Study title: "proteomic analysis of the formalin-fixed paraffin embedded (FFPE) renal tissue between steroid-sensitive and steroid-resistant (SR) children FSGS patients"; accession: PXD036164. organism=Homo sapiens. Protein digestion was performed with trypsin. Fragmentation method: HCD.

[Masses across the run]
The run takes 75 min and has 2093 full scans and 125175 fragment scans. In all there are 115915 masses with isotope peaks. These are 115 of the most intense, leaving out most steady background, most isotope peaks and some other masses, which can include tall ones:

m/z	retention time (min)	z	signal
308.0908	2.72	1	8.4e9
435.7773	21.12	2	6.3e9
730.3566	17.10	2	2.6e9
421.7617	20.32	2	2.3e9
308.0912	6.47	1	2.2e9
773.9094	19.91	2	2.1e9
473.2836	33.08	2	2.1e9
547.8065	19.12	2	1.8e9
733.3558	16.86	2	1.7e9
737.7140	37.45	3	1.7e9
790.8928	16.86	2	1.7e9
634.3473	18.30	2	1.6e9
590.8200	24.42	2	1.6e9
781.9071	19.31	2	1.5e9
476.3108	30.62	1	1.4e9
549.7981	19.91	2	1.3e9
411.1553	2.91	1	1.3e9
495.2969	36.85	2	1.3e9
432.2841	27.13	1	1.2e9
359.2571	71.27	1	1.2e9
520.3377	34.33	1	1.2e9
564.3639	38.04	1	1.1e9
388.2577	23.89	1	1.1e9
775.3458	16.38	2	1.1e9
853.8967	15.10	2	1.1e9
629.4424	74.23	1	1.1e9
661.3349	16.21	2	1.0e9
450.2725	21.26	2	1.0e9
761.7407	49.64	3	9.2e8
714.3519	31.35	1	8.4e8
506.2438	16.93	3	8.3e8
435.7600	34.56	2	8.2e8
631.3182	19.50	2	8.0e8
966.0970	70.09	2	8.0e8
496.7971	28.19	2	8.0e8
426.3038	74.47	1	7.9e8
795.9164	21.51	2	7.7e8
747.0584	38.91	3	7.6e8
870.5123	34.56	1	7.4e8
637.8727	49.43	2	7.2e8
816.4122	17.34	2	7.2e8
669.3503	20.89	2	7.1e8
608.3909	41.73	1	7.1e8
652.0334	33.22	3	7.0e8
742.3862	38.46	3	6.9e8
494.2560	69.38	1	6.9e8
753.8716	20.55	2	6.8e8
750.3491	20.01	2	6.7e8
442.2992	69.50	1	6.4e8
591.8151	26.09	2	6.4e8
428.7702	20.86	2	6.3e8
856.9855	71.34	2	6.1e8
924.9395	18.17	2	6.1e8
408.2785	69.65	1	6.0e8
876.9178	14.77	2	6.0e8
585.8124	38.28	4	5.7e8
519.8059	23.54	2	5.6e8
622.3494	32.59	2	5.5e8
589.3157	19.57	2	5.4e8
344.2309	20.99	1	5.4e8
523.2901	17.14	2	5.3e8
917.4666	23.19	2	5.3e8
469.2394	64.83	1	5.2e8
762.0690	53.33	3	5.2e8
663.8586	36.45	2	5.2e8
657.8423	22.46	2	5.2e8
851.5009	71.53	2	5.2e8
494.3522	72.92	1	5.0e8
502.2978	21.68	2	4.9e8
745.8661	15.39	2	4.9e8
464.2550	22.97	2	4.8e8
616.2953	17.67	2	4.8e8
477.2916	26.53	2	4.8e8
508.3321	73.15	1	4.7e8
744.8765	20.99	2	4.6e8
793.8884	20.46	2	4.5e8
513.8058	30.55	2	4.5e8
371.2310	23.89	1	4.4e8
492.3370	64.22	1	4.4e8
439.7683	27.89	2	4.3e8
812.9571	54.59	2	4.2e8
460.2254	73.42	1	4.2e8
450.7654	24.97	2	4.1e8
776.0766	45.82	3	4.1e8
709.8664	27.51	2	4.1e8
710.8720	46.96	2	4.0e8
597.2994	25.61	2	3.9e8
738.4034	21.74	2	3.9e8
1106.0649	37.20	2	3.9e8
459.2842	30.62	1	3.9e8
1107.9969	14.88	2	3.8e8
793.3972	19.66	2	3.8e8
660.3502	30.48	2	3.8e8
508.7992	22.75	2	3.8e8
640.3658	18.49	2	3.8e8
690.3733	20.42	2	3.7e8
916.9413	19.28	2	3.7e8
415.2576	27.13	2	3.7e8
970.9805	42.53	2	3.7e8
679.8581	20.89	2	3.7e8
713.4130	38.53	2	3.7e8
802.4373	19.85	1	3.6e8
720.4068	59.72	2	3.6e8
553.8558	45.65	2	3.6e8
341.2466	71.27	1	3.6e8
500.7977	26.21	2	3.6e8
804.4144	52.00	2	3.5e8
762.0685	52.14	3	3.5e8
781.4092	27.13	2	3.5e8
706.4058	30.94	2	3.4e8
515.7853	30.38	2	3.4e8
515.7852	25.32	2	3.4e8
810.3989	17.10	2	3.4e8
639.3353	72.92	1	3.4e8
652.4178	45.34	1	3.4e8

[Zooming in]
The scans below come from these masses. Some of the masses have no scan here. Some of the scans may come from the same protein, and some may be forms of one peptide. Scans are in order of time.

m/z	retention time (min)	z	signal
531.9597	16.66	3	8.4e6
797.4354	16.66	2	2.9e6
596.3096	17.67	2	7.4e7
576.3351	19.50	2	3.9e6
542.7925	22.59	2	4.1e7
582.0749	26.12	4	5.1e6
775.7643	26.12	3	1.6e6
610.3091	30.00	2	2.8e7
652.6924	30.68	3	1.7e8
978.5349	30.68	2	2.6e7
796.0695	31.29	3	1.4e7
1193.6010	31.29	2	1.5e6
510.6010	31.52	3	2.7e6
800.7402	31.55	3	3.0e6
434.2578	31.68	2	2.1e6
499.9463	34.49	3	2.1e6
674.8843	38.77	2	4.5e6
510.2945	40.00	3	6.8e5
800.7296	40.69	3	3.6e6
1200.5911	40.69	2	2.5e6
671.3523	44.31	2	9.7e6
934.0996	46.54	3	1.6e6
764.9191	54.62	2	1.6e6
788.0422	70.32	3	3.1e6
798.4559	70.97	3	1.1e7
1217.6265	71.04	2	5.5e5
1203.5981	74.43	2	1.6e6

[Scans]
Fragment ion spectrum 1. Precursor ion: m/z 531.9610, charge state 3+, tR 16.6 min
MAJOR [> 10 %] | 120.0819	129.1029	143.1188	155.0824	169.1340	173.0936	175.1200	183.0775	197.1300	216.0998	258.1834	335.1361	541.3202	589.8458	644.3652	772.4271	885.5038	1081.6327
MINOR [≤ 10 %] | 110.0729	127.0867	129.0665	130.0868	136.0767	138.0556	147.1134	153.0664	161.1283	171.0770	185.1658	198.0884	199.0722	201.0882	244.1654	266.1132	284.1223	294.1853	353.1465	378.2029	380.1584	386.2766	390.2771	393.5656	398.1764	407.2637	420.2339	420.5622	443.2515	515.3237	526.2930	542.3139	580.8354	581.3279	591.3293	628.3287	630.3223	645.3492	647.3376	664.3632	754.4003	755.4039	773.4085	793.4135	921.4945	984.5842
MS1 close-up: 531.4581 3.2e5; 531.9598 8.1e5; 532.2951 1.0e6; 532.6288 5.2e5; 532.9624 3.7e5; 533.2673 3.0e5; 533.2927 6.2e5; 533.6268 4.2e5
Putative IDs:
1. EATNPPVIQEEK[Methyl]PK (strong, 85%)
Source protein: Protein disulfide-isomerase A3 (PDIA3, P30101)
Matched peaks: 147.1134 is y1, 244.1654 is y2, 386.2766 is y3, 515.3237 is y4, 644.3652 is y5, 772.4271 is y6, 885.5038 is y7, 443.2515 is y7++, 984.5842 is y8, 1081.6327 is y9, 541.3202 is y9++, 589.8458 is y10++, 201.0882 is b2, 129.1029 is y1-H2O, 130.0868 is y1-NH3, 754.4003 is y6-H2O, 755.4039 is y6-NH3, 378.2029 is y6-NH3++, 580.8354 is y10-H2O++, 581.3279 is y10-NH3++, 183.0775 is b2-H2O, 284.1223 is b3-H2O, 398.1764 is b4-H2O, 173.0936 is a2, 169.1340 is int PV-CO, 197.1300 is int PV, 198.0884 is int TN-H2O, 216.0998 is int TN, 294.1853 is int PPV

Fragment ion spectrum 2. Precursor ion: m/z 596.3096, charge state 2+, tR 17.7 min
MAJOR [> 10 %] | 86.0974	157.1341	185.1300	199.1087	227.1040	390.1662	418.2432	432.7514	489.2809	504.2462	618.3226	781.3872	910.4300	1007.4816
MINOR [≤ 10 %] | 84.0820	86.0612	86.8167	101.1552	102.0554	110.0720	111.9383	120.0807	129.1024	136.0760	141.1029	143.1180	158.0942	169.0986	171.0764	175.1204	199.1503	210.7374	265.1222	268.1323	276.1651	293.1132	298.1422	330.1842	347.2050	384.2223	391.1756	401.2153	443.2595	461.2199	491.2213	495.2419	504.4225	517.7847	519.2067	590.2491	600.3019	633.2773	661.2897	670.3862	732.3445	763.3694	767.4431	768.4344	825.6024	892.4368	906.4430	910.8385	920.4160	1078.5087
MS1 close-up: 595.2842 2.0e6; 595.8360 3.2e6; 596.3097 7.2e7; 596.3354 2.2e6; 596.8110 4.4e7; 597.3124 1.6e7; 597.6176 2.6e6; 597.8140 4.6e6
Putative IDs:
1. LAPEYEAAATR (very strong, 99%)
Source protein: Protein disulfide-isomerase A3 (PDIA3, P30101)
Matched peaks: 175.1204 is y1, 276.1651 is y2, 347.2050 is y3, 418.2432 is y4, 489.2809 is y5, 618.3226 is y6, 781.3872 is y7, 910.4300 is y8, 1007.4816 is y9, 504.2462 is y9++, 1078.5087 is y10, 185.1300 is b2, 158.0942 is y1-NH3, 401.2153 is y4-NH3, 763.3694 is y7-H2O, 495.2419 is y9-H2O++, 157.1341 is a2, 141.1029 is int AP-CO, 169.0986 is int AP, 199.1087 is int PE-CO, 227.1040 is int PE, 293.1132 is int EY, 298.1422 is int APE, 390.1662 is int PEY, 519.2067 is int PEYE, 590.2491 is int PEYEA, 661.2897 is int PEYEAA, 86.0974 is L/I immonium, 102.0554 is E immonium, 136.0760 is Y immonium

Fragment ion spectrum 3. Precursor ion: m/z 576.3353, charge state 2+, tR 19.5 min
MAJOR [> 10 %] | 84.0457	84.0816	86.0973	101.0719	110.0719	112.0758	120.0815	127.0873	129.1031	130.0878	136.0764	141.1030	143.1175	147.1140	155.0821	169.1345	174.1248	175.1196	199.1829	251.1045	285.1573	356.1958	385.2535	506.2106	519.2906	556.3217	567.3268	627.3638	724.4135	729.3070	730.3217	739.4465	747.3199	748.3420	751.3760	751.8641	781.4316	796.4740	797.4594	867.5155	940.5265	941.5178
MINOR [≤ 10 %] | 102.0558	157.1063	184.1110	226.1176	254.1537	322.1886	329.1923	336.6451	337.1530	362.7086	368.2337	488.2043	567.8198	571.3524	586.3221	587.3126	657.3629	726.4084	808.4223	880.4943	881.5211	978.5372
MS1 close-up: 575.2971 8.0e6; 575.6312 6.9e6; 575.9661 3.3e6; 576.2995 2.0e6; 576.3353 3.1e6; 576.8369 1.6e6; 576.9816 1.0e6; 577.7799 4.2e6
Putative IDs:
1. K[Formyl]QAGPASVPLR (strong, 90%)
Source protein: Protein disulfide-isomerase A3 (PDIA3, P30101)
Matched peaks: 175.1196 is y1, 385.2535 is y3, 571.3524 is y5, 739.4465 is y7, 796.4740 is y8, 867.5155 is y9, 285.1573 is b2, 356.1958 is b3, 368.2337 is y3-NH3, 978.5372 is y10-NH3, 129.1031 is a1, 567.3268 is p-H2O++, 567.8198 is p-NH3++, 226.1176 is int AGP, 84.0457 is Q-NH3 immonium, 86.0973 is L/I immonium, 101.0719 is Q immonium

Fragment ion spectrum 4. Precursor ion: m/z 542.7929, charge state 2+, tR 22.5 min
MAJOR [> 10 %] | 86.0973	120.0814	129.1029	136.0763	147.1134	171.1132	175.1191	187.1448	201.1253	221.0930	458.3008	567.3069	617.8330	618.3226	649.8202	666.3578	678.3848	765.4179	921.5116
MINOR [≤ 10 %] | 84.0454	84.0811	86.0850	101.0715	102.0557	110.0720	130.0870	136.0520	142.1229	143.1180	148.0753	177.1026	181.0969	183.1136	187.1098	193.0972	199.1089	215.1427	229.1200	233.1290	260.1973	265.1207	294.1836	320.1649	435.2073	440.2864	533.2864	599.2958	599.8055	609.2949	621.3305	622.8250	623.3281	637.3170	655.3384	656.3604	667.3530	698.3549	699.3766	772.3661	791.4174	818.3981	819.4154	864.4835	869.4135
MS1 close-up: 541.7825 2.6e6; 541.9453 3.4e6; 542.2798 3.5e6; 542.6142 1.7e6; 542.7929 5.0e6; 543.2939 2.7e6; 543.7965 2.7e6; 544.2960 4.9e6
Putative IDs:
1. YGVSGYPTLK (very strong, 99%)
Source protein: Protein disulfide-isomerase A3 (PDIA3, P30101)
Matched peaks: 147.1134 is y1, 260.1973 is y2, 458.3008 is y4, 678.3848 is y6, 765.4179 is y7, 864.4835 is y8, 921.5116 is y9, 221.0930 is b2, 320.1649 is b3, 129.1029 is y1-H2O, 130.0870 is y1-NH3, 440.2864 is y4-H2O, 193.0972 is a2, 171.1132 is int PT-CO, 181.0969 is int PT-H2O, 187.1098 is int VS, 199.1089 is int PT, 84.0811 is K-NH3 immonium, 86.0973 is L/I immonium, 136.0763 is Y immonium

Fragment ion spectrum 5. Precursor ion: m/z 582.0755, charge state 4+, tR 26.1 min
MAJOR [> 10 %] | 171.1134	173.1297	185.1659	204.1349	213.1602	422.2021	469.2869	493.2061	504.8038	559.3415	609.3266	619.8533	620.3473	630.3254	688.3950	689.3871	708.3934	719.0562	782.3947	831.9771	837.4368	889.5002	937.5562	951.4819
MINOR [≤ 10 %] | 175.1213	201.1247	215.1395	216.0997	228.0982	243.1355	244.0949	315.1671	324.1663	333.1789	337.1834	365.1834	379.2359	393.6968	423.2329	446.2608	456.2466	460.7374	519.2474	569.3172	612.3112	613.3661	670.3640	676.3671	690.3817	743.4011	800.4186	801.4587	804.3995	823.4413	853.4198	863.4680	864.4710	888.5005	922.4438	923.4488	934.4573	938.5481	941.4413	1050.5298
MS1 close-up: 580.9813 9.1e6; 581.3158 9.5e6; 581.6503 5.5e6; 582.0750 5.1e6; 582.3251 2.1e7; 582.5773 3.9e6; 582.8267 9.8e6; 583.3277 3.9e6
Putative IDs:
1. VAPEEHPTLLTEAPLNPK[Dimethyl]ANR (very weak, 35%)
Source protein: Actin, aortic smooth muscle (ACTA2, P62736) (or a close relative), if the peptide is right
Matched peaks: 175.1213 is y1, 613.3661 is y5, 937.5562 is y8, 469.2869 is y8++, 504.8038 is y9++, 569.3172 is y10++, 619.8533 is y11++, 831.9771 is y15++, 719.0562 is y19+++, 171.1134 is b2, 422.2021 is b8-H2O++

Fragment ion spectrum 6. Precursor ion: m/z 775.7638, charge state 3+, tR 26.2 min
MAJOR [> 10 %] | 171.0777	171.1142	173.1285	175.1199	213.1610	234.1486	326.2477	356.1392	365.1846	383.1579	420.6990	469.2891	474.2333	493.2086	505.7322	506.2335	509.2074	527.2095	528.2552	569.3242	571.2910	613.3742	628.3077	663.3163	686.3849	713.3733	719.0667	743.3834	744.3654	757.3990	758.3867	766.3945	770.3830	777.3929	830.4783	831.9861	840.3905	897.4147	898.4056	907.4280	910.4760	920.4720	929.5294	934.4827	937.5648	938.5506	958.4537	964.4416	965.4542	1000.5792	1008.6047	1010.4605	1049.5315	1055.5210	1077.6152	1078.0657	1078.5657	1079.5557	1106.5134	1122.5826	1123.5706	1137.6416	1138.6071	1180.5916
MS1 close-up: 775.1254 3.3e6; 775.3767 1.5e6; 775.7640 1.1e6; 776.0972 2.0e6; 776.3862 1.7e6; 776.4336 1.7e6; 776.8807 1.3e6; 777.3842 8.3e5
Putative IDs:
1. VAPEEHPTLLTEAPLNPK[Dimethyl]ANR (very weak, 35%)
Source protein: Actin, aortic smooth muscle (ACTA2, P62736) (or a close relative), if the peptide is right
Matched peaks: 175.1199 is y1, 613.3742 is y5, 937.5648 is y8, 469.2891 is y8++, 1008.6047 is y9, 1137.6416 is y10, 569.3242 is y10++, 831.9861 is y15++, 1078.0657 is y19++, 171.1142 is b2, 663.3163 is b6, 743.3834 is b14++, 1078.5657 is y19++ isotope

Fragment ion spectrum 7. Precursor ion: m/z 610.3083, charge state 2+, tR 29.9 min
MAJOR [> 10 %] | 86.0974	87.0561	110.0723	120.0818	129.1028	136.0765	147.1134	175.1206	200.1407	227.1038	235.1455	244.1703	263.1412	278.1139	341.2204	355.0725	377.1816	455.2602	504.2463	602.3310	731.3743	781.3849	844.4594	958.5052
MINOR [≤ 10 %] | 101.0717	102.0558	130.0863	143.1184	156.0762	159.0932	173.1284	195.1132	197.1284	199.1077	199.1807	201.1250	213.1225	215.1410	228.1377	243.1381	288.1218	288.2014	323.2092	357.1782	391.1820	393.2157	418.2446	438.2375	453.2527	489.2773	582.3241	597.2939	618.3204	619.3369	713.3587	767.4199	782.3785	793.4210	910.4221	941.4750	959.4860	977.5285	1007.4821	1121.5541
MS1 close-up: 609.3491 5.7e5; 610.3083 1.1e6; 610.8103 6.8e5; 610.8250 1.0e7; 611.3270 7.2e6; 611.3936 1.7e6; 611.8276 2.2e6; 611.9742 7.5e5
Against scan 2, the neutral mass is about 28.00 Da heavier. The peaks in common include that scan's y1, y4, y5, y6, y7, y8, y9 and y9++. Shifted by that mass: scan 2's b2 to 213.1225.
Putative IDs:
1. [Formyl]-LAPEYEAAATR (moderate, 70%)
Source protein: Protein disulfide-isomerase A3 (PDIA3, P30101), if the peptide is right
Matched peaks: 175.1206 is y1, 418.2446 is y4, 489.2773 is y5, 618.3204 is y6, 781.3849 is y7, 910.4221 is y8, 1007.4821 is y9, 504.2463 is y9++, 213.1225 is b2, 195.1132 is b2-H2O, 86.0974 is L/I immonium, 102.0558 is E immonium, 136.0765 is Y immonium

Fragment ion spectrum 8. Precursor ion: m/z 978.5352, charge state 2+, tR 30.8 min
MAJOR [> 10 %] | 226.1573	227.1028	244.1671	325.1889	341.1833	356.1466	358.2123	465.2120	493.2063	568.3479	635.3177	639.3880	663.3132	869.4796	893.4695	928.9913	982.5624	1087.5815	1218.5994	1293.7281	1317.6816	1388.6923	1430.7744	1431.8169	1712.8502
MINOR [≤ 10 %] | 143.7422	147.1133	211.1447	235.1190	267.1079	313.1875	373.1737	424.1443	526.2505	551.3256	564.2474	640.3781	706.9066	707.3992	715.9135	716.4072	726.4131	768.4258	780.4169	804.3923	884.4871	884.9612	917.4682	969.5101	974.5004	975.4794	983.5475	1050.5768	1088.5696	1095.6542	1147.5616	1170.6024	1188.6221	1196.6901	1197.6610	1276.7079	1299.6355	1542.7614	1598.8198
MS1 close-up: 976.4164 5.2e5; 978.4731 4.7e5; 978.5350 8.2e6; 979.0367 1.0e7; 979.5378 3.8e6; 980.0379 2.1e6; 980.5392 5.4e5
Putative IDs:
1. VAPEEHPTLLTEAPLNPK (very strong, 99%)
Source protein: Actin, aortic smooth muscle (ACTA2, P62736) (or a close relative)
Matched peaks: 147.1133 is y1, 244.1671 is y2, 358.2123 is y3, 568.3479 is y5, 639.3880 is y6, 768.4258 is y7, 869.4796 is y8, 982.5624 is y9, 1095.6542 is y10, 1196.6901 is y11, 1293.7281 is y12, 1430.7744 is y13, 715.9135 is y13++, 780.4169 is y14++, 893.4695 is y16++, 928.9913 is y17++, 526.2505 is b5, 663.3132 is b6, 974.5004 is b9, 1087.5815 is b10, 1188.6221 is b11, 1317.6816 is b12, 1388.6923 is b13, 1598.8198 is b15, 226.1573 is y2-H2O, 341.1833 is y3-NH3, 551.3256 is y5-NH3, 1276.7079 is y12-NH3, 706.9066 is y13-H2O++, 707.3992 is y13-NH3++, 884.9612 is y16-NH3++, 1170.6024 is b11-H2O, 1299.6355 is b12-H2O, 635.3177 is a6, 969.5101 is p-H2O++, 211.1447 is int PL, 227.1028 is int PE, 235.1190 is int HP, 267.1079 is int EH, 325.1889 is int PLN, 356.1466 is int PEE, 465.2120 is int EHPT, 493.2063 is int PEEH

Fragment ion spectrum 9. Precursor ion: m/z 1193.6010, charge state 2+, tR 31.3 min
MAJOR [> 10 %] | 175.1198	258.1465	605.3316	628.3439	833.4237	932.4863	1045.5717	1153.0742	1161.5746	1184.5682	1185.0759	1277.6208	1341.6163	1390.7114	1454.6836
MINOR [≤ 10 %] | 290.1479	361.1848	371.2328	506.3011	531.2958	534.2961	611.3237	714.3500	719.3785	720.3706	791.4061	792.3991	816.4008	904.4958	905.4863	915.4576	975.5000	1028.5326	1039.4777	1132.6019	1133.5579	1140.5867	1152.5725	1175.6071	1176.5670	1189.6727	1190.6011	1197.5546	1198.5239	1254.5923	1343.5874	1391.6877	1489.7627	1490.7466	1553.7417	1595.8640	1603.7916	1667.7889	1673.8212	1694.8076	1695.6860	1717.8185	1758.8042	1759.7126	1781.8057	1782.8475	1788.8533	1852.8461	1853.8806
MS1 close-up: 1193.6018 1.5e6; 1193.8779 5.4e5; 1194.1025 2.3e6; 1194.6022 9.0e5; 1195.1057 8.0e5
Putative IDs:
1. K[Methyl]DLYANNVLSGGTTM[Oxidation]YPGIADR (moderate, 70%)
2. KD[Methyl]LYANNVLSGGTTM[Oxidation]YPGIADR (very weak, 20%)
Positional isomers that this scan does not fully resolve.
Source protein: Actin, aortic smooth muscle (ACTA2, P62736) (or a close relative)
Matched peaks under the best match: 175.1198 is y1, 290.1479 is y2, 361.1848 is y3, 531.2958 is y5, 628.3439 is y6, 791.4061 is y7, 1039.4777 is y9, 1197.5546 is y11, 1254.5923 is y12, 1341.6163 is y13, 1454.6836 is y14, 1553.7417 is y15, 1667.7889 is y16, 258.1465 is b2, 371.2328 is b3, 534.2961 is b4, 605.3316 is b5, 719.3785 is b6, 833.4237 is b7, 932.4863 is b8, 1045.5717 is b9, 1132.6019 is b10, 611.3237 is y6-NH3, 975.5000 is y9-CH4SO, 1133.5579 is y11-CH4SO, 1277.6208 is y13-CH4SO, 1489.7627 is y15-CH4SO, 816.4008 is b7-NH3, 915.4576 is b8-NH3, 1028.5326 is b9-NH3, 506.3011 is a4, 904.4958 is a8, 1184.5682 is p-H2O++, 1185.0759 is p-NH3++

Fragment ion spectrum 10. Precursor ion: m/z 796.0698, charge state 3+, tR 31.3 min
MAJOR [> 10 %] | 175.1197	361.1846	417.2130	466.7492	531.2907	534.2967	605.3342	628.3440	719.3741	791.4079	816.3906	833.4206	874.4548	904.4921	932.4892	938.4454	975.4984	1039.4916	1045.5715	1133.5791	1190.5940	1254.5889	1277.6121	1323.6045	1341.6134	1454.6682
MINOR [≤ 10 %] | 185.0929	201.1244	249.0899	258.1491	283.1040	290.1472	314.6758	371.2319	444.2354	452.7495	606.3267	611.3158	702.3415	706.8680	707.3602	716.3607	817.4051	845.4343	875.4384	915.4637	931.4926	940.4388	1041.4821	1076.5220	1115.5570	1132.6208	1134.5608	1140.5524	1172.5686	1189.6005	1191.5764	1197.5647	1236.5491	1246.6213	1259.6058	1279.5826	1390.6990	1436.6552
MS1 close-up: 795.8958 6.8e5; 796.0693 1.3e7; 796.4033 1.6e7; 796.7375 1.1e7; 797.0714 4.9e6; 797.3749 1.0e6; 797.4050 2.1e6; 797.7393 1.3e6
Putative IDs:
1. K[Methyl]DLYANNVLSGGTTM[Oxidation]YPGIADR (moderate, 70%)
2. KD[Methyl]LYANNVLSGGTTM[Oxidation]YPGIADR (very weak, 20%)
Positional isomers that this scan does not fully resolve.
Source protein: Actin, aortic smooth muscle (ACTA2, P62736) (or a close relative)
Matched peaks under the best match: 175.1197 is y1, 290.1472 is y2, 361.1846 is y3, 531.2907 is y5, 628.3440 is y6, 314.6758 is y6++, 791.4079 is y7, 938.4454 is y8, 1039.4916 is y9, 1140.5524 is y10, 1197.5647 is y11, 1254.5889 is y12, 1341.6134 is y13, 258.1491 is b2, 371.2319 is b3, 534.2967 is b4, 605.3342 is b5, 719.3741 is b6, 833.4206 is b7, 417.2130 is b7++, 932.4892 is b8, 466.7492 is b8++, 1045.5715 is b9, 611.3158 is y6-NH3, 975.4984 is y9-CH4SO, 1277.6121 is y13-CH4SO, 1323.6045 is y13-H2O, 1390.6990 is y14-CH4SO, 702.3415 is b6-NH3, 816.3906 is b7-NH3, 915.4637 is b8-NH3, 716.3607 is b14-NH3++, 904.4921 is a8, 201.1244 is int LS, 249.0899 is int TM[Oxidation]

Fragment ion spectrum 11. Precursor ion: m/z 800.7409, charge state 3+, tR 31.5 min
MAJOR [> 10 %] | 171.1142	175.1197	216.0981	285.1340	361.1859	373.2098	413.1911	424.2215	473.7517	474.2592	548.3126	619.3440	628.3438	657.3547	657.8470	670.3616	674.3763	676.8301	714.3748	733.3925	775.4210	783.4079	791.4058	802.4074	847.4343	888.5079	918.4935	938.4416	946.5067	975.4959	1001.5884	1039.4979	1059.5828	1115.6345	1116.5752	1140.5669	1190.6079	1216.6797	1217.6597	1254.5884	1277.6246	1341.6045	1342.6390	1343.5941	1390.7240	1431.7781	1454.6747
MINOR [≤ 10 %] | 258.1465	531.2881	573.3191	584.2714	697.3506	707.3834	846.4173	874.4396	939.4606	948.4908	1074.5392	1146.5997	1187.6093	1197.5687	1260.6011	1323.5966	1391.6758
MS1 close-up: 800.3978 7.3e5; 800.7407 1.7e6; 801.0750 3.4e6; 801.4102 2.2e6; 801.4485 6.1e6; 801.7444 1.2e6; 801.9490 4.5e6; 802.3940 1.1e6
Putative IDs:
1. K[Dimethyl]DLYANNVLSGGTTM[Oxidation]YPGIADR (strong, 85%)
Source protein: Actin, aortic smooth muscle (ACTA2, P62736) (or a close relative)
Matched peaks: 175.1197 is y1, 361.1859 is y3, 474.2592 is y4, 531.2881 is y5, 628.3438 is y6, 791.4058 is y7, 938.4416 is y8, 1039.4979 is y9, 1197.5687 is y11, 1254.5884 is y12, 1341.6045 is y13, 1454.6747 is y14, 548.3126 is b4, 619.3440 is b5, 733.3925 is b6, 847.4343 is b7, 424.2215 is b7++, 946.5067 is b8, 473.7517 is b8++, 1059.5828 is b9, 1146.5997 is b10, 874.4396 is y8-CH4SO, 975.4959 is y9-CH4SO, 1277.6246 is y13-CH4SO, 1323.5966 is y13-H2O, 171.1142 is int GI, 216.0981 is int GGT, 258.1465 is int LSG

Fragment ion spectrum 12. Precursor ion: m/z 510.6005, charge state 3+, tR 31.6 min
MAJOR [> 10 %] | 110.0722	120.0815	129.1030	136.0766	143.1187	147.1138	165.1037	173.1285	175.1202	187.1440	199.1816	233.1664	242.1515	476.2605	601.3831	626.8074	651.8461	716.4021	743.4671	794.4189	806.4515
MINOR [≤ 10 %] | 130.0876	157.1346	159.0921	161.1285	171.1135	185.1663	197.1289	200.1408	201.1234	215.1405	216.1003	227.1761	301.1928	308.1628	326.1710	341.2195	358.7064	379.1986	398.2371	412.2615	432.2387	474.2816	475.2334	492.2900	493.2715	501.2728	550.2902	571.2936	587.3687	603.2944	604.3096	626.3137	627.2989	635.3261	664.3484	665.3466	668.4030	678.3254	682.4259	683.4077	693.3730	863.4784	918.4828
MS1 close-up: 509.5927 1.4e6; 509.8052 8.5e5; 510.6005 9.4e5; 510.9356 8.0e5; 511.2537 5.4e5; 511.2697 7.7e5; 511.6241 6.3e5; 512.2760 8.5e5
Putative IDs:
1. FLQDYFDGNLK[Methyl]R (moderate, 80%)
Source protein: Protein disulfide-isomerase A3 (PDIA3, P30101), if the peptide is right
Matched peaks: 175.1202 is y1, 601.3831 is y5, 301.1928 is y5++, 716.4021 is y6, 358.7064 is y6++, 863.4784 is y7, 432.2387 is y7++, 571.2936 is y9++, 635.3261 is y10++, 678.3254 is b11++, 626.3137 is y10-H2O++, 626.8074 is y10-NH3++, 233.1664 is a2, 120.0815 is F immonium, 136.0766 is Y immonium

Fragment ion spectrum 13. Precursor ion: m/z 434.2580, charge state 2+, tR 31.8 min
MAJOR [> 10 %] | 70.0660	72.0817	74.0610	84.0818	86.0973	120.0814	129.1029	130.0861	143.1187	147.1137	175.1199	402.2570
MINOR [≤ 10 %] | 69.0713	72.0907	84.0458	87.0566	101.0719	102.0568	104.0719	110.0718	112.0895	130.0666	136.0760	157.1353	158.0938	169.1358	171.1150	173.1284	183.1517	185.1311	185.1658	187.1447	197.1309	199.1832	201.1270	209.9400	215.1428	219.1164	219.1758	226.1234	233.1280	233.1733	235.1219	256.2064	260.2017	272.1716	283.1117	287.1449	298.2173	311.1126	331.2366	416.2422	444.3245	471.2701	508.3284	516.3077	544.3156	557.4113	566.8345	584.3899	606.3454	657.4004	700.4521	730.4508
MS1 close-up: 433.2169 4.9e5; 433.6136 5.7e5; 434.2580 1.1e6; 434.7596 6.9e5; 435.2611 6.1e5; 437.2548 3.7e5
Putative IDs:
1. M[Oxidation]YLLALK (very strong, 99%)
Source protein: Microsomal triglyceride transfer protein large subunit (MTTP, P55157)
Matched peaks: 147.1137 is y1, 260.2017 is y2, 331.2366 is y3, 444.3245 is y4, 557.4113 is y5, 311.1126 is b2, 129.1029 is y1-H2O, 130.0861 is y1-NH3, 283.1117 is a2, 298.2173 is int LLA, 84.0818 is K-NH3 immonium, 86.0973 is L/I immonium, 136.0760 is Y immonium

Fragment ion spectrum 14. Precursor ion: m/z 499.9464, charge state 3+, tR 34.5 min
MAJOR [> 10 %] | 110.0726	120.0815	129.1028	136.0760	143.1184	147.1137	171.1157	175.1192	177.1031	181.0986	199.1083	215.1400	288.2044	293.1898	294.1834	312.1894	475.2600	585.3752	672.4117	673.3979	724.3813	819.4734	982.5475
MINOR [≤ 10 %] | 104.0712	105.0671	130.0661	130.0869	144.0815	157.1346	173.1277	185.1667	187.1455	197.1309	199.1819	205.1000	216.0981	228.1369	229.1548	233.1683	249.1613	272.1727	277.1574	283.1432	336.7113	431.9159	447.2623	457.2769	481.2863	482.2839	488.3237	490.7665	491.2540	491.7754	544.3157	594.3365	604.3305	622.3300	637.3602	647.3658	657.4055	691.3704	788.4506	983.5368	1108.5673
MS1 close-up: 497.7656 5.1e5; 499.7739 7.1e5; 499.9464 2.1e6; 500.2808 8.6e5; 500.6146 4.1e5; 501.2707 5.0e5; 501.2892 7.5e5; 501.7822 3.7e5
Putative IDs:
1. GFPTIYFSPANK[Dimethyl]K (strong, 85%)
Source protein: Protein disulfide-isomerase A3 (PDIA3, P30101)
Matched peaks: 147.1137 is y1, 488.3237 is y4, 585.3752 is y5, 293.1898 is y5++, 672.4117 is y6, 336.7113 is y6++, 819.4734 is y7, 982.5475 is y8, 491.7754 is y8++, 647.3658 is y11++, 431.9159 is y11+++, 205.1000 is b2, 129.1028 is y1-H2O, 130.0869 is y1-NH3, 177.1031 is a2, 171.1157 is int PT-CO, 181.0986 is int PT-H2O, 187.1455 is int TI-CO, 197.1309 is int TI-H2O, 199.1083 is int PT, 215.1400 is int TI, 249.1613 is int IY-CO, 277.1574 is int IY, 283.1432 is int PAN, 475.2600 is int PTIY, 622.3300 is int PTIYF, 120.0815 is F immonium, 136.0760 is Y immonium

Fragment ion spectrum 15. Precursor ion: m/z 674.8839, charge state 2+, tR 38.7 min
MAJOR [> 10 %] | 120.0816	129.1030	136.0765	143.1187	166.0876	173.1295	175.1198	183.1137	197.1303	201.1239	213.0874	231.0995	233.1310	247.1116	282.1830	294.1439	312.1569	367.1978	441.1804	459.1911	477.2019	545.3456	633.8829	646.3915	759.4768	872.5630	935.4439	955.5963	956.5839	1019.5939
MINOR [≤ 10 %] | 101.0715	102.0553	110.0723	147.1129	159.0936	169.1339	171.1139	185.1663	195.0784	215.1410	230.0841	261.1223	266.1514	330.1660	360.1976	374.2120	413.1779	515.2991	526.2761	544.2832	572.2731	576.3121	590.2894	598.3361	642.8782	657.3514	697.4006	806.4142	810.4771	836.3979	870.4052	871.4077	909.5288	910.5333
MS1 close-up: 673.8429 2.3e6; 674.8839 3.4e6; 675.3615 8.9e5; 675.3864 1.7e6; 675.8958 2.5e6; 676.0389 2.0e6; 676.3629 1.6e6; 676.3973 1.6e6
Putative IDs:
1. ETVM[Oxidation]IITGTLVR (very strong, 99%)
Source protein: Microsomal triglyceride transfer protein large subunit (MTTP, P55157)
Matched peaks: 175.1198 is y1, 545.3456 is y5, 646.3915 is y6, 759.4768 is y7, 872.5630 is y8, 1019.5939 is y9, 231.0995 is b2, 330.1660 is b3, 477.2019 is b4, 590.2894 is b5, 955.5963 is y9-CH4SO, 213.0874 is b2-H2O, 312.1569 is b3-H2O, 459.1911 is b4-H2O, 572.2731 is b5-H2O, 102.0553 is a1, 173.1295 is int TV-CO, 183.1137 is int TV-H2O, 197.1303 is int IT-H2O, 201.1239 is int TV, 215.1410 is int IT, 247.1116 is int VM[Oxidation], 360.1976 is int VM[Oxidation]I, 374.2120 is int M[Oxidation]II

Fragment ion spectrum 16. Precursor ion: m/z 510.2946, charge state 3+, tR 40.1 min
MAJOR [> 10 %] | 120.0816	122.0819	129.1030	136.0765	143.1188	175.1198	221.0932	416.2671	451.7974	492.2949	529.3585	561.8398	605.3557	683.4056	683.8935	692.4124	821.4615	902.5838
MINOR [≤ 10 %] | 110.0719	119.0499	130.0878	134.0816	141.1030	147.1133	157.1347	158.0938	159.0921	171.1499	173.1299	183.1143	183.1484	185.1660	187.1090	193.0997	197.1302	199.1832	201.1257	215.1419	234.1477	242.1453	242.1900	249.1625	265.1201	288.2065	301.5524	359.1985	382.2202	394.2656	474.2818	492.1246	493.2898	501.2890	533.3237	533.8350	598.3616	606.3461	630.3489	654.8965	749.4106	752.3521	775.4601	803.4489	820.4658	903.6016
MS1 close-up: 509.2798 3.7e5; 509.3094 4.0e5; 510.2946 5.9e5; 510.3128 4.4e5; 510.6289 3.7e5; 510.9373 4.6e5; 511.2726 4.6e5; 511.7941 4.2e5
Putative IDs:
1. YGVSGYPTLK[Dimethyl]IFR (moderate, 80%)
Source protein: Protein disulfide-isomerase A3 (PDIA3, P30101), if the peptide is right
Matched peaks: 175.1198 is y1, 902.5838 is y7, 451.7974 is y7++, 533.3237 is y8++, 561.8398 is y9++, 605.3557 is y10++, 654.8965 is y11++, 683.4056 is y12++, 221.0932 is b2, 158.0938 is y1-NH3, 394.2656 is y6-H2O++, 193.0997 is a2, 187.1090 is int VS, 197.1302 is int TL-H2O, 215.1419 is int TL, 120.0816 is F immonium, 136.0765 is Y immonium

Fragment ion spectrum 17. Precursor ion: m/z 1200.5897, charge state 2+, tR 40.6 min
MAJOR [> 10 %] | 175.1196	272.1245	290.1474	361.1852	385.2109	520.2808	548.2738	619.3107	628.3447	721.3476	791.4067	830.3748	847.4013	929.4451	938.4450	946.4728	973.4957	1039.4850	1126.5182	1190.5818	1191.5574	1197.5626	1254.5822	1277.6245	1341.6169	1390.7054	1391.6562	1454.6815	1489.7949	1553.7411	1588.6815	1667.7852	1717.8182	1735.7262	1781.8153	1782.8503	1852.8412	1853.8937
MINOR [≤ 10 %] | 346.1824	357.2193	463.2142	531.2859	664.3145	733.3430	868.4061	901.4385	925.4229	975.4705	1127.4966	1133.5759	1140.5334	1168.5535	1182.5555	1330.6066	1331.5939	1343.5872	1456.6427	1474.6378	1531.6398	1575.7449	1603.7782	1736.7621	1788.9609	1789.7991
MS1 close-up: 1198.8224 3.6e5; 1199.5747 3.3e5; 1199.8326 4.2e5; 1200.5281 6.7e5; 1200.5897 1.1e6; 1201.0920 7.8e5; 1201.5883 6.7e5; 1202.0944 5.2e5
Same neutral mass as scan 11, in a different charge state, but 9 min later. A modification may sit on another residue here, which would move the fragments between the two sites. The peaks in common include scan 11's y6, y7, y8, y9, y11, y12, y13 and y14.
Putative IDs:
1. K[Formyl]DLYANNVLSGGTTM[Oxidation]YPGIADR (strong, 85%)
Source protein: Actin, aortic smooth muscle (ACTA2, P62736) (or a close relative)
Matched peaks: 175.1196 is y1, 290.1474 is y2, 361.1852 is y3, 531.2859 is y5, 628.3447 is y6, 791.4067 is y7, 938.4450 is y8, 1039.4850 is y9, 1140.5334 is y10, 1197.5626 is y11, 1254.5822 is y12, 1341.6169 is y13, 1454.6815 is y14, 1667.7852 is y16, 272.1245 is b2, 385.2109 is b3, 548.2738 is b4, 619.3107 is b5, 733.3430 is b6, 847.4013 is b7, 946.4728 is b8, 1190.5818 is y12-CH4SO, 1277.6245 is y13-CH4SO, 1390.7054 is y14-CH4SO, 830.3748 is b7-NH3, 929.4451 is b8-NH3, 1852.8412 is b17-NH3, 357.2193 is a3, 520.2808 is a4, 1191.5574 is p-H2O++

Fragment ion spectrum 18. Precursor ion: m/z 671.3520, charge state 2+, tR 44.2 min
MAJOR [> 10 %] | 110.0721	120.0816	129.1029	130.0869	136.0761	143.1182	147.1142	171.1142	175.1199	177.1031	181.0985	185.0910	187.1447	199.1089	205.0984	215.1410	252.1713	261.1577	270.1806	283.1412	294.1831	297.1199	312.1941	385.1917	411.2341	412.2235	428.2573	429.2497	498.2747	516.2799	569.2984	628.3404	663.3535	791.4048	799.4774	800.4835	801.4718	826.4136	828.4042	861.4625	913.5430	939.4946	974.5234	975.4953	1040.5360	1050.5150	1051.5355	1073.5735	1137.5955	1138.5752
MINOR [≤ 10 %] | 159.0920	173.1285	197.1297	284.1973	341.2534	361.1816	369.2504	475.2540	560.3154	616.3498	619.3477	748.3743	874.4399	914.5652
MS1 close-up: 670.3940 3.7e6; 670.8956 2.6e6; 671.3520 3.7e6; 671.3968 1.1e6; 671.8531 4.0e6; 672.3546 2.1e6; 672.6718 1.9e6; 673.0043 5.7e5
Relative to scan 14, this peptide measures about 156.13 Da lighter. Recurring here: that scan's b2 and y1. Shifted by that mass, divided by the ion's charge: that scan's y5 to 429.2497 (y4 here), y7 to 663.3535 (y6 here), y11++ to 569.2984 (y10++ here).
Putative IDs:
1. GFPTIYFSPANK (very strong, 99%)
Source protein: Protein disulfide-isomerase A3 (PDIA3, P30101)
Matched peaks: 147.1142 is y1, 261.1577 is y2, 429.2497 is y4, 663.3535 is y6, 939.4946 is y8, 1040.5360 is y9, 1137.5955 is y10, 569.2984 is y10++, 205.0984 is b2, 516.2799 is b5, 826.4136 is b7, 129.1029 is y1-H2O, 130.0869 is y1-NH3, 411.2341 is y4-H2O, 412.2235 is y4-NH3, 385.1917 is b4-H2O, 498.2747 is b5-H2O, 177.1031 is a2, 171.1142 is int PT-CO, 181.0985 is int PT-H2O, 185.0910 is int SP, 187.1447 is int TI-CO, 197.1297 is int TI-H2O, 199.1089 is int PT, 215.1410 is int TI, 283.1412 is int PAN, 294.1831 is int PTI-H2O, 312.1941 is int PTI, 475.2540 is int PTIY, 120.0816 is F immonium, 136.0761 is Y immonium

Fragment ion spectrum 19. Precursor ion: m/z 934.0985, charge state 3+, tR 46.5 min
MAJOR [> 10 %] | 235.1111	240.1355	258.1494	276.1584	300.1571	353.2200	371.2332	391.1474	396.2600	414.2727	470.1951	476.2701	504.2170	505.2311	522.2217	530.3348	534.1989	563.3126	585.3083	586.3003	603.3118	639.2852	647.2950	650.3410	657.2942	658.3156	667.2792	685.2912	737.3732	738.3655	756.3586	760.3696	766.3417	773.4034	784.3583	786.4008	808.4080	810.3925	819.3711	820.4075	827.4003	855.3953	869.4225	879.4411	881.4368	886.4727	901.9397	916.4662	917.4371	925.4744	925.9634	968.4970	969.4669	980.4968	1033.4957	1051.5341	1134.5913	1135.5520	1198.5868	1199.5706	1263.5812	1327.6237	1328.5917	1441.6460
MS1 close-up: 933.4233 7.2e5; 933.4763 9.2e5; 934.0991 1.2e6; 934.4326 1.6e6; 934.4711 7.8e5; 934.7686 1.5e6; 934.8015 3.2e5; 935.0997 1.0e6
Putative IDs:
1. EKLC[Trioxidation]YVALDFENEM[Oxidation]ATAASSSSLEK (strong, 90%)
Source protein: Actin, aortic smooth muscle (ACTA2, P62736) (or a close relative)
Matched peaks: 276.1584 is y2, 476.2701 is y4, 563.3126 is y5, 650.3410 is y6, 737.3732 is y7, 808.4080 is y8, 879.4411 is y9, 980.4968 is y10, 1051.5341 is y11, 1198.5868 is y12, 1327.6237 is y13, 1441.6460 is y14, 258.1494 is b2, 371.2332 is b3, 522.2217 is b4, 685.2912 is b5, 784.3583 is b6, 855.3953 is b7, 968.4970 is b8, 1263.5812 is y23-NH3++, 240.1355 is b2-H2O, 353.2200 is b3-H2O, 504.2170 is b4-H2O, 667.2792 is b5-H2O, 766.3417 is b6-H2O, 657.2942 is a5, 827.4003 is a7, 300.1571 is int ALD, 505.2311 is int LDFE

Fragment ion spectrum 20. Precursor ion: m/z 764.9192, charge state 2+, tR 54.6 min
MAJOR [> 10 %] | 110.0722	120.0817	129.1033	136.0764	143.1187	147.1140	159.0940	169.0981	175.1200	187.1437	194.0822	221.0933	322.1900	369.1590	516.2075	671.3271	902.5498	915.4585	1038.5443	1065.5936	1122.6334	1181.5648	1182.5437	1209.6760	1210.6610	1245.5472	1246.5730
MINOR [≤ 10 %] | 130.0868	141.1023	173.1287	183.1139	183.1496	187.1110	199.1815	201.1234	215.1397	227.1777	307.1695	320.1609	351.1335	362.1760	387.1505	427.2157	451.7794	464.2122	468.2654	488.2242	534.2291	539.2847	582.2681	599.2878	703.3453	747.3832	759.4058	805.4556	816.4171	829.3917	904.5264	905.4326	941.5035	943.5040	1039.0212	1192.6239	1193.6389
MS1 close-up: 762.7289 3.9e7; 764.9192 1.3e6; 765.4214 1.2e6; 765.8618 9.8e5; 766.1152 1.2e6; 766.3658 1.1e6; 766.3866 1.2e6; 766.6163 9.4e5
Against scan 4, this peptide measures about 444.25 Da heavier. Shared peaks include scan 4's b2 and b3. Moved by the same mass: scan 4's y4 to 902.5498 (y7 here), y6 to 1122.6334 (y9 here), y7 to 1209.6760 (y10 here).
Putative IDs:
1. YGVSGYPTLK[Formyl]IFR (strong, 85%)
Source protein: Protein disulfide-isomerase A3 (PDIA3, P30101)
Matched peaks: 175.1200 is y1, 322.1900 is y2, 902.5498 is y7, 451.7794 is y7++, 1122.6334 is y9, 1209.6760 is y10, 221.0933 is b2, 320.1609 is b3, 464.2122 is b5, 1192.6239 is y10-NH3, 187.1437 is int TL-CO, 215.1397 is int TL, 362.1760 is int YPT, 120.0817 is F immonium, 136.0764 is Y immonium

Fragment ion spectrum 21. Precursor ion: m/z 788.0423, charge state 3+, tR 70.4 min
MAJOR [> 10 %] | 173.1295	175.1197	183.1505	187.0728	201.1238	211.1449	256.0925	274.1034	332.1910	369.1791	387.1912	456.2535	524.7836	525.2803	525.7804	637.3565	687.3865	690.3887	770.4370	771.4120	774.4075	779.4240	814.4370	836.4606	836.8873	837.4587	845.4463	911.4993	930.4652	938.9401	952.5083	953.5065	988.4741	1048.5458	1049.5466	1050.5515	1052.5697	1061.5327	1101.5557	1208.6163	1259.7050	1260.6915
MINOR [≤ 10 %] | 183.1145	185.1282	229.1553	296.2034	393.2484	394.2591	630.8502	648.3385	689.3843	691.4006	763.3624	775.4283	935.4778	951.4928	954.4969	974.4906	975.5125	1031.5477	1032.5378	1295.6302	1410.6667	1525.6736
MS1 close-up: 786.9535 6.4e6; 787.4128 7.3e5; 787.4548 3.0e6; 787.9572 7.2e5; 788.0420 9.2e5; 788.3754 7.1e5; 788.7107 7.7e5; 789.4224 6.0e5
Putative IDs:
1. DASIVGFFDDSFSEAHSE[Methyl]FLK (weak, 55%)
2. DASIVGFFDDSFSEAHSEFLK[Methyl] (very weak, 30%)
Positional isomers that this scan does not fully resolve.
Source protein: Protein disulfide-isomerase A3 (PDIA3, P30101)
Matched peaks under the best match: 637.3565 is y5, 774.4075 is y6, 845.4463 is y7, 974.4906 is y8, 1061.5327 is y9, 1208.6163 is y10, 1295.6302 is y11, 1410.6667 is y12, 1525.6736 is y13, 763.3624 is y13++, 836.8873 is y14++, 938.9401 is y16++, 988.4741 is y17++, 187.0728 is b2, 274.1034 is b3, 387.1912 is b4, 256.0925 is b3-H2O, 369.1791 is b4-H2O, 525.2803 is b6-H2O

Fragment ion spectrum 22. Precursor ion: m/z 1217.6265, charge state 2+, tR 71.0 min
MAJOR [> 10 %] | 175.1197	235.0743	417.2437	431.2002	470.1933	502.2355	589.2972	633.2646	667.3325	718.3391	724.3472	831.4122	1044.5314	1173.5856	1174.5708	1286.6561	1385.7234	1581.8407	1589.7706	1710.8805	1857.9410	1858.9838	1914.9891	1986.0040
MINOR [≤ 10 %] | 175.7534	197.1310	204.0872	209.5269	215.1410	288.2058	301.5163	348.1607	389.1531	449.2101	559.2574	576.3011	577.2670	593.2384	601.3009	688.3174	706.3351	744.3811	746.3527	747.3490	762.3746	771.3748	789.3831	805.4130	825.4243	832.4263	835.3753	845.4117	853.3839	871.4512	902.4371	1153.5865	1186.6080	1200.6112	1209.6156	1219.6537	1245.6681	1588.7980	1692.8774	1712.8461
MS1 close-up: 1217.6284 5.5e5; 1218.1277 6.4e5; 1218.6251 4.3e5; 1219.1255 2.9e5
Putative IDs:
1. SM[Oxidation]ITAGFEPVVIENVLEGDELR (very strong, 99%)
Source protein: O-phosphoseryl-tRNA(Sec) selenium transferase (SEPSECS, Q9HD40)
Matched peaks: 175.1197 is y1, 288.2058 is y2, 417.2437 is y3, 589.2972 is y5, 718.3391 is y6, 831.4122 is y7, 1044.5314 is y9, 1173.5856 is y10, 1286.6561 is y11, 1385.7234 is y12, 1581.8407 is y14, 1710.8805 is y15, 1857.9410 is y16, 1914.9891 is y17, 1986.0040 is y18, 235.0743 is b2, 348.1607 is b3, 449.2101 is b4, 577.2670 is b6, 724.3472 is b7, 853.3839 is b8, 1692.8774 is y15-H2O, 431.2002 is b4-H2O, 502.2355 is b5-H2O, 559.2574 is b6-H2O, 706.3351 is b7-H2O, 789.3831 is b8-CH4SO, 835.3753 is b8-H2O, 197.1310 is int PV, 215.1410 is int IT

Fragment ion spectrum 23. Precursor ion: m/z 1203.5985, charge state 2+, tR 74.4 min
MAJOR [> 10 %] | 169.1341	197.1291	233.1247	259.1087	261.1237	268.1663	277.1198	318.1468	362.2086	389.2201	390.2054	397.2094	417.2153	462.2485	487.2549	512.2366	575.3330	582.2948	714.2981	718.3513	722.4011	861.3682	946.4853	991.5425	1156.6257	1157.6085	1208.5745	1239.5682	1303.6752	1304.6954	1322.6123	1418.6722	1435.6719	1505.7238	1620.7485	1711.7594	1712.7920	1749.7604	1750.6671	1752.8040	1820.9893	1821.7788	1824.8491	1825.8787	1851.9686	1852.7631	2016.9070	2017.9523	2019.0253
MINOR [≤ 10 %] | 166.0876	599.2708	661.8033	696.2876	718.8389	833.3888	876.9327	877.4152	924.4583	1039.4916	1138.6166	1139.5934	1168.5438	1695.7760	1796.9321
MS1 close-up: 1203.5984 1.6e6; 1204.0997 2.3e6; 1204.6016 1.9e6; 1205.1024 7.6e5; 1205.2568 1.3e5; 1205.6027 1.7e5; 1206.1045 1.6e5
Putative IDs: no peptide assigned

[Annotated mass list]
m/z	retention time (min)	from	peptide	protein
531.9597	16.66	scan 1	EATNPPVIQEEK[Methyl]PK	PDIA3
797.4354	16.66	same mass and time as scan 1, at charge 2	EATNPPVIQEEK[Methyl]PK	PDIA3
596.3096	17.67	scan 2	LAPEYEAAATR	PDIA3
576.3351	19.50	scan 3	K[Formyl]QAGPASVPLR	PDIA3
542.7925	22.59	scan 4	YGVSGYPTLK	PDIA3
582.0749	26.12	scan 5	VAPEEHPTLLTEAPLNPK[Dimethyl]ANR (only a guess)	ACTA2 (or a close relative), if the peptide is right
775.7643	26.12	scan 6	VAPEEHPTLLTEAPLNPK[Dimethyl]ANR (only a guess)	ACTA2 (or a close relative), if the peptide is right
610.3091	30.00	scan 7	[Formyl]-LAPEYEAAATR (uncertain)	PDIA3, if the peptide is right
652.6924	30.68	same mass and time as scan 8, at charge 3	VAPEEHPTLLTEAPLNPK	ACTA2 (or a close relative)
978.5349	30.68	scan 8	VAPEEHPTLLTEAPLNPK	ACTA2 (or a close relative)
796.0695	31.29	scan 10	K[Methyl]DLYANNVLSGGTTM[Oxidation]YPGIADR (site uncertain)	ACTA2 (or a close relative)
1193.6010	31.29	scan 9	K[Methyl]DLYANNVLSGGTTM[Oxidation]YPGIADR (site uncertain)	ACTA2 (or a close relative)
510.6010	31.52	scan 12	FLQDYFDGNLK[Methyl]R (uncertain)	PDIA3, if the peptide is right
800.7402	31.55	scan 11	K[Dimethyl]DLYANNVLSGGTTM[Oxidation]YPGIADR	ACTA2 (or a close relative)
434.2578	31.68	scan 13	M[Oxidation]YLLALK	MTTP
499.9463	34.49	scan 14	GFPTIYFSPANK[Dimethyl]K	PDIA3
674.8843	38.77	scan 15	ETVM[Oxidation]IITGTLVR	MTTP
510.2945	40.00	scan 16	YGVSGYPTLK[Dimethyl]IFR (uncertain)	PDIA3, if the peptide is right
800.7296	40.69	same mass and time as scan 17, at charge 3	K[Formyl]DLYANNVLSGGTTM[Oxidation]YPGIADR	ACTA2 (or a close relative)
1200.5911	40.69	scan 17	K[Formyl]DLYANNVLSGGTTM[Oxidation]YPGIADR	ACTA2 (or a close relative)
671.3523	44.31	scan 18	GFPTIYFSPANK	PDIA3
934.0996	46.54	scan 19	EKLC[Trioxidation]YVALDFENEM[Oxidation]ATAASSSSLEK	ACTA2 (or a close relative)
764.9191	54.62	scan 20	YGVSGYPTLK[Formyl]IFR	PDIA3
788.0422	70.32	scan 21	DASIVGFFDDSFSEAHSE[Methyl]FLK (site uncertain)	PDIA3
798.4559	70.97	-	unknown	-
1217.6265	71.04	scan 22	SM[Oxidation]ITAGFEPVVIENVLEGDELR	SEPSECS
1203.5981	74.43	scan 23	unknown	-

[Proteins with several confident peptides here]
- Scans 1, 2, 3, 4, 14, 18, 20 and 21: 8 peptides of Protein disulfide-isomerase A3 (PDIA3, P30101). These scans cover residues 63-73, 95-107, 130-140, 153-173, 449-461 and 483-496 of its 505 residues. Scans 7, 12 and 16 may belong here too.
- Scans 8, 9, 10, 11, 17 and 19: 3 peptides of Actin, aortic smooth muscle (ACTA2, P62736). These scans cover residues 98-115, 216-240 and 293-314 of its 377 residues. Each could also come from a close relative. Scans 5 and 6 may belong here too.
- Scans 13 and 15: 2 peptides of Microsomal triglyceride transfer protein large subunit (MTTP, P55157). These scans cover residues 426-437 and 472-478 of its 894 residues.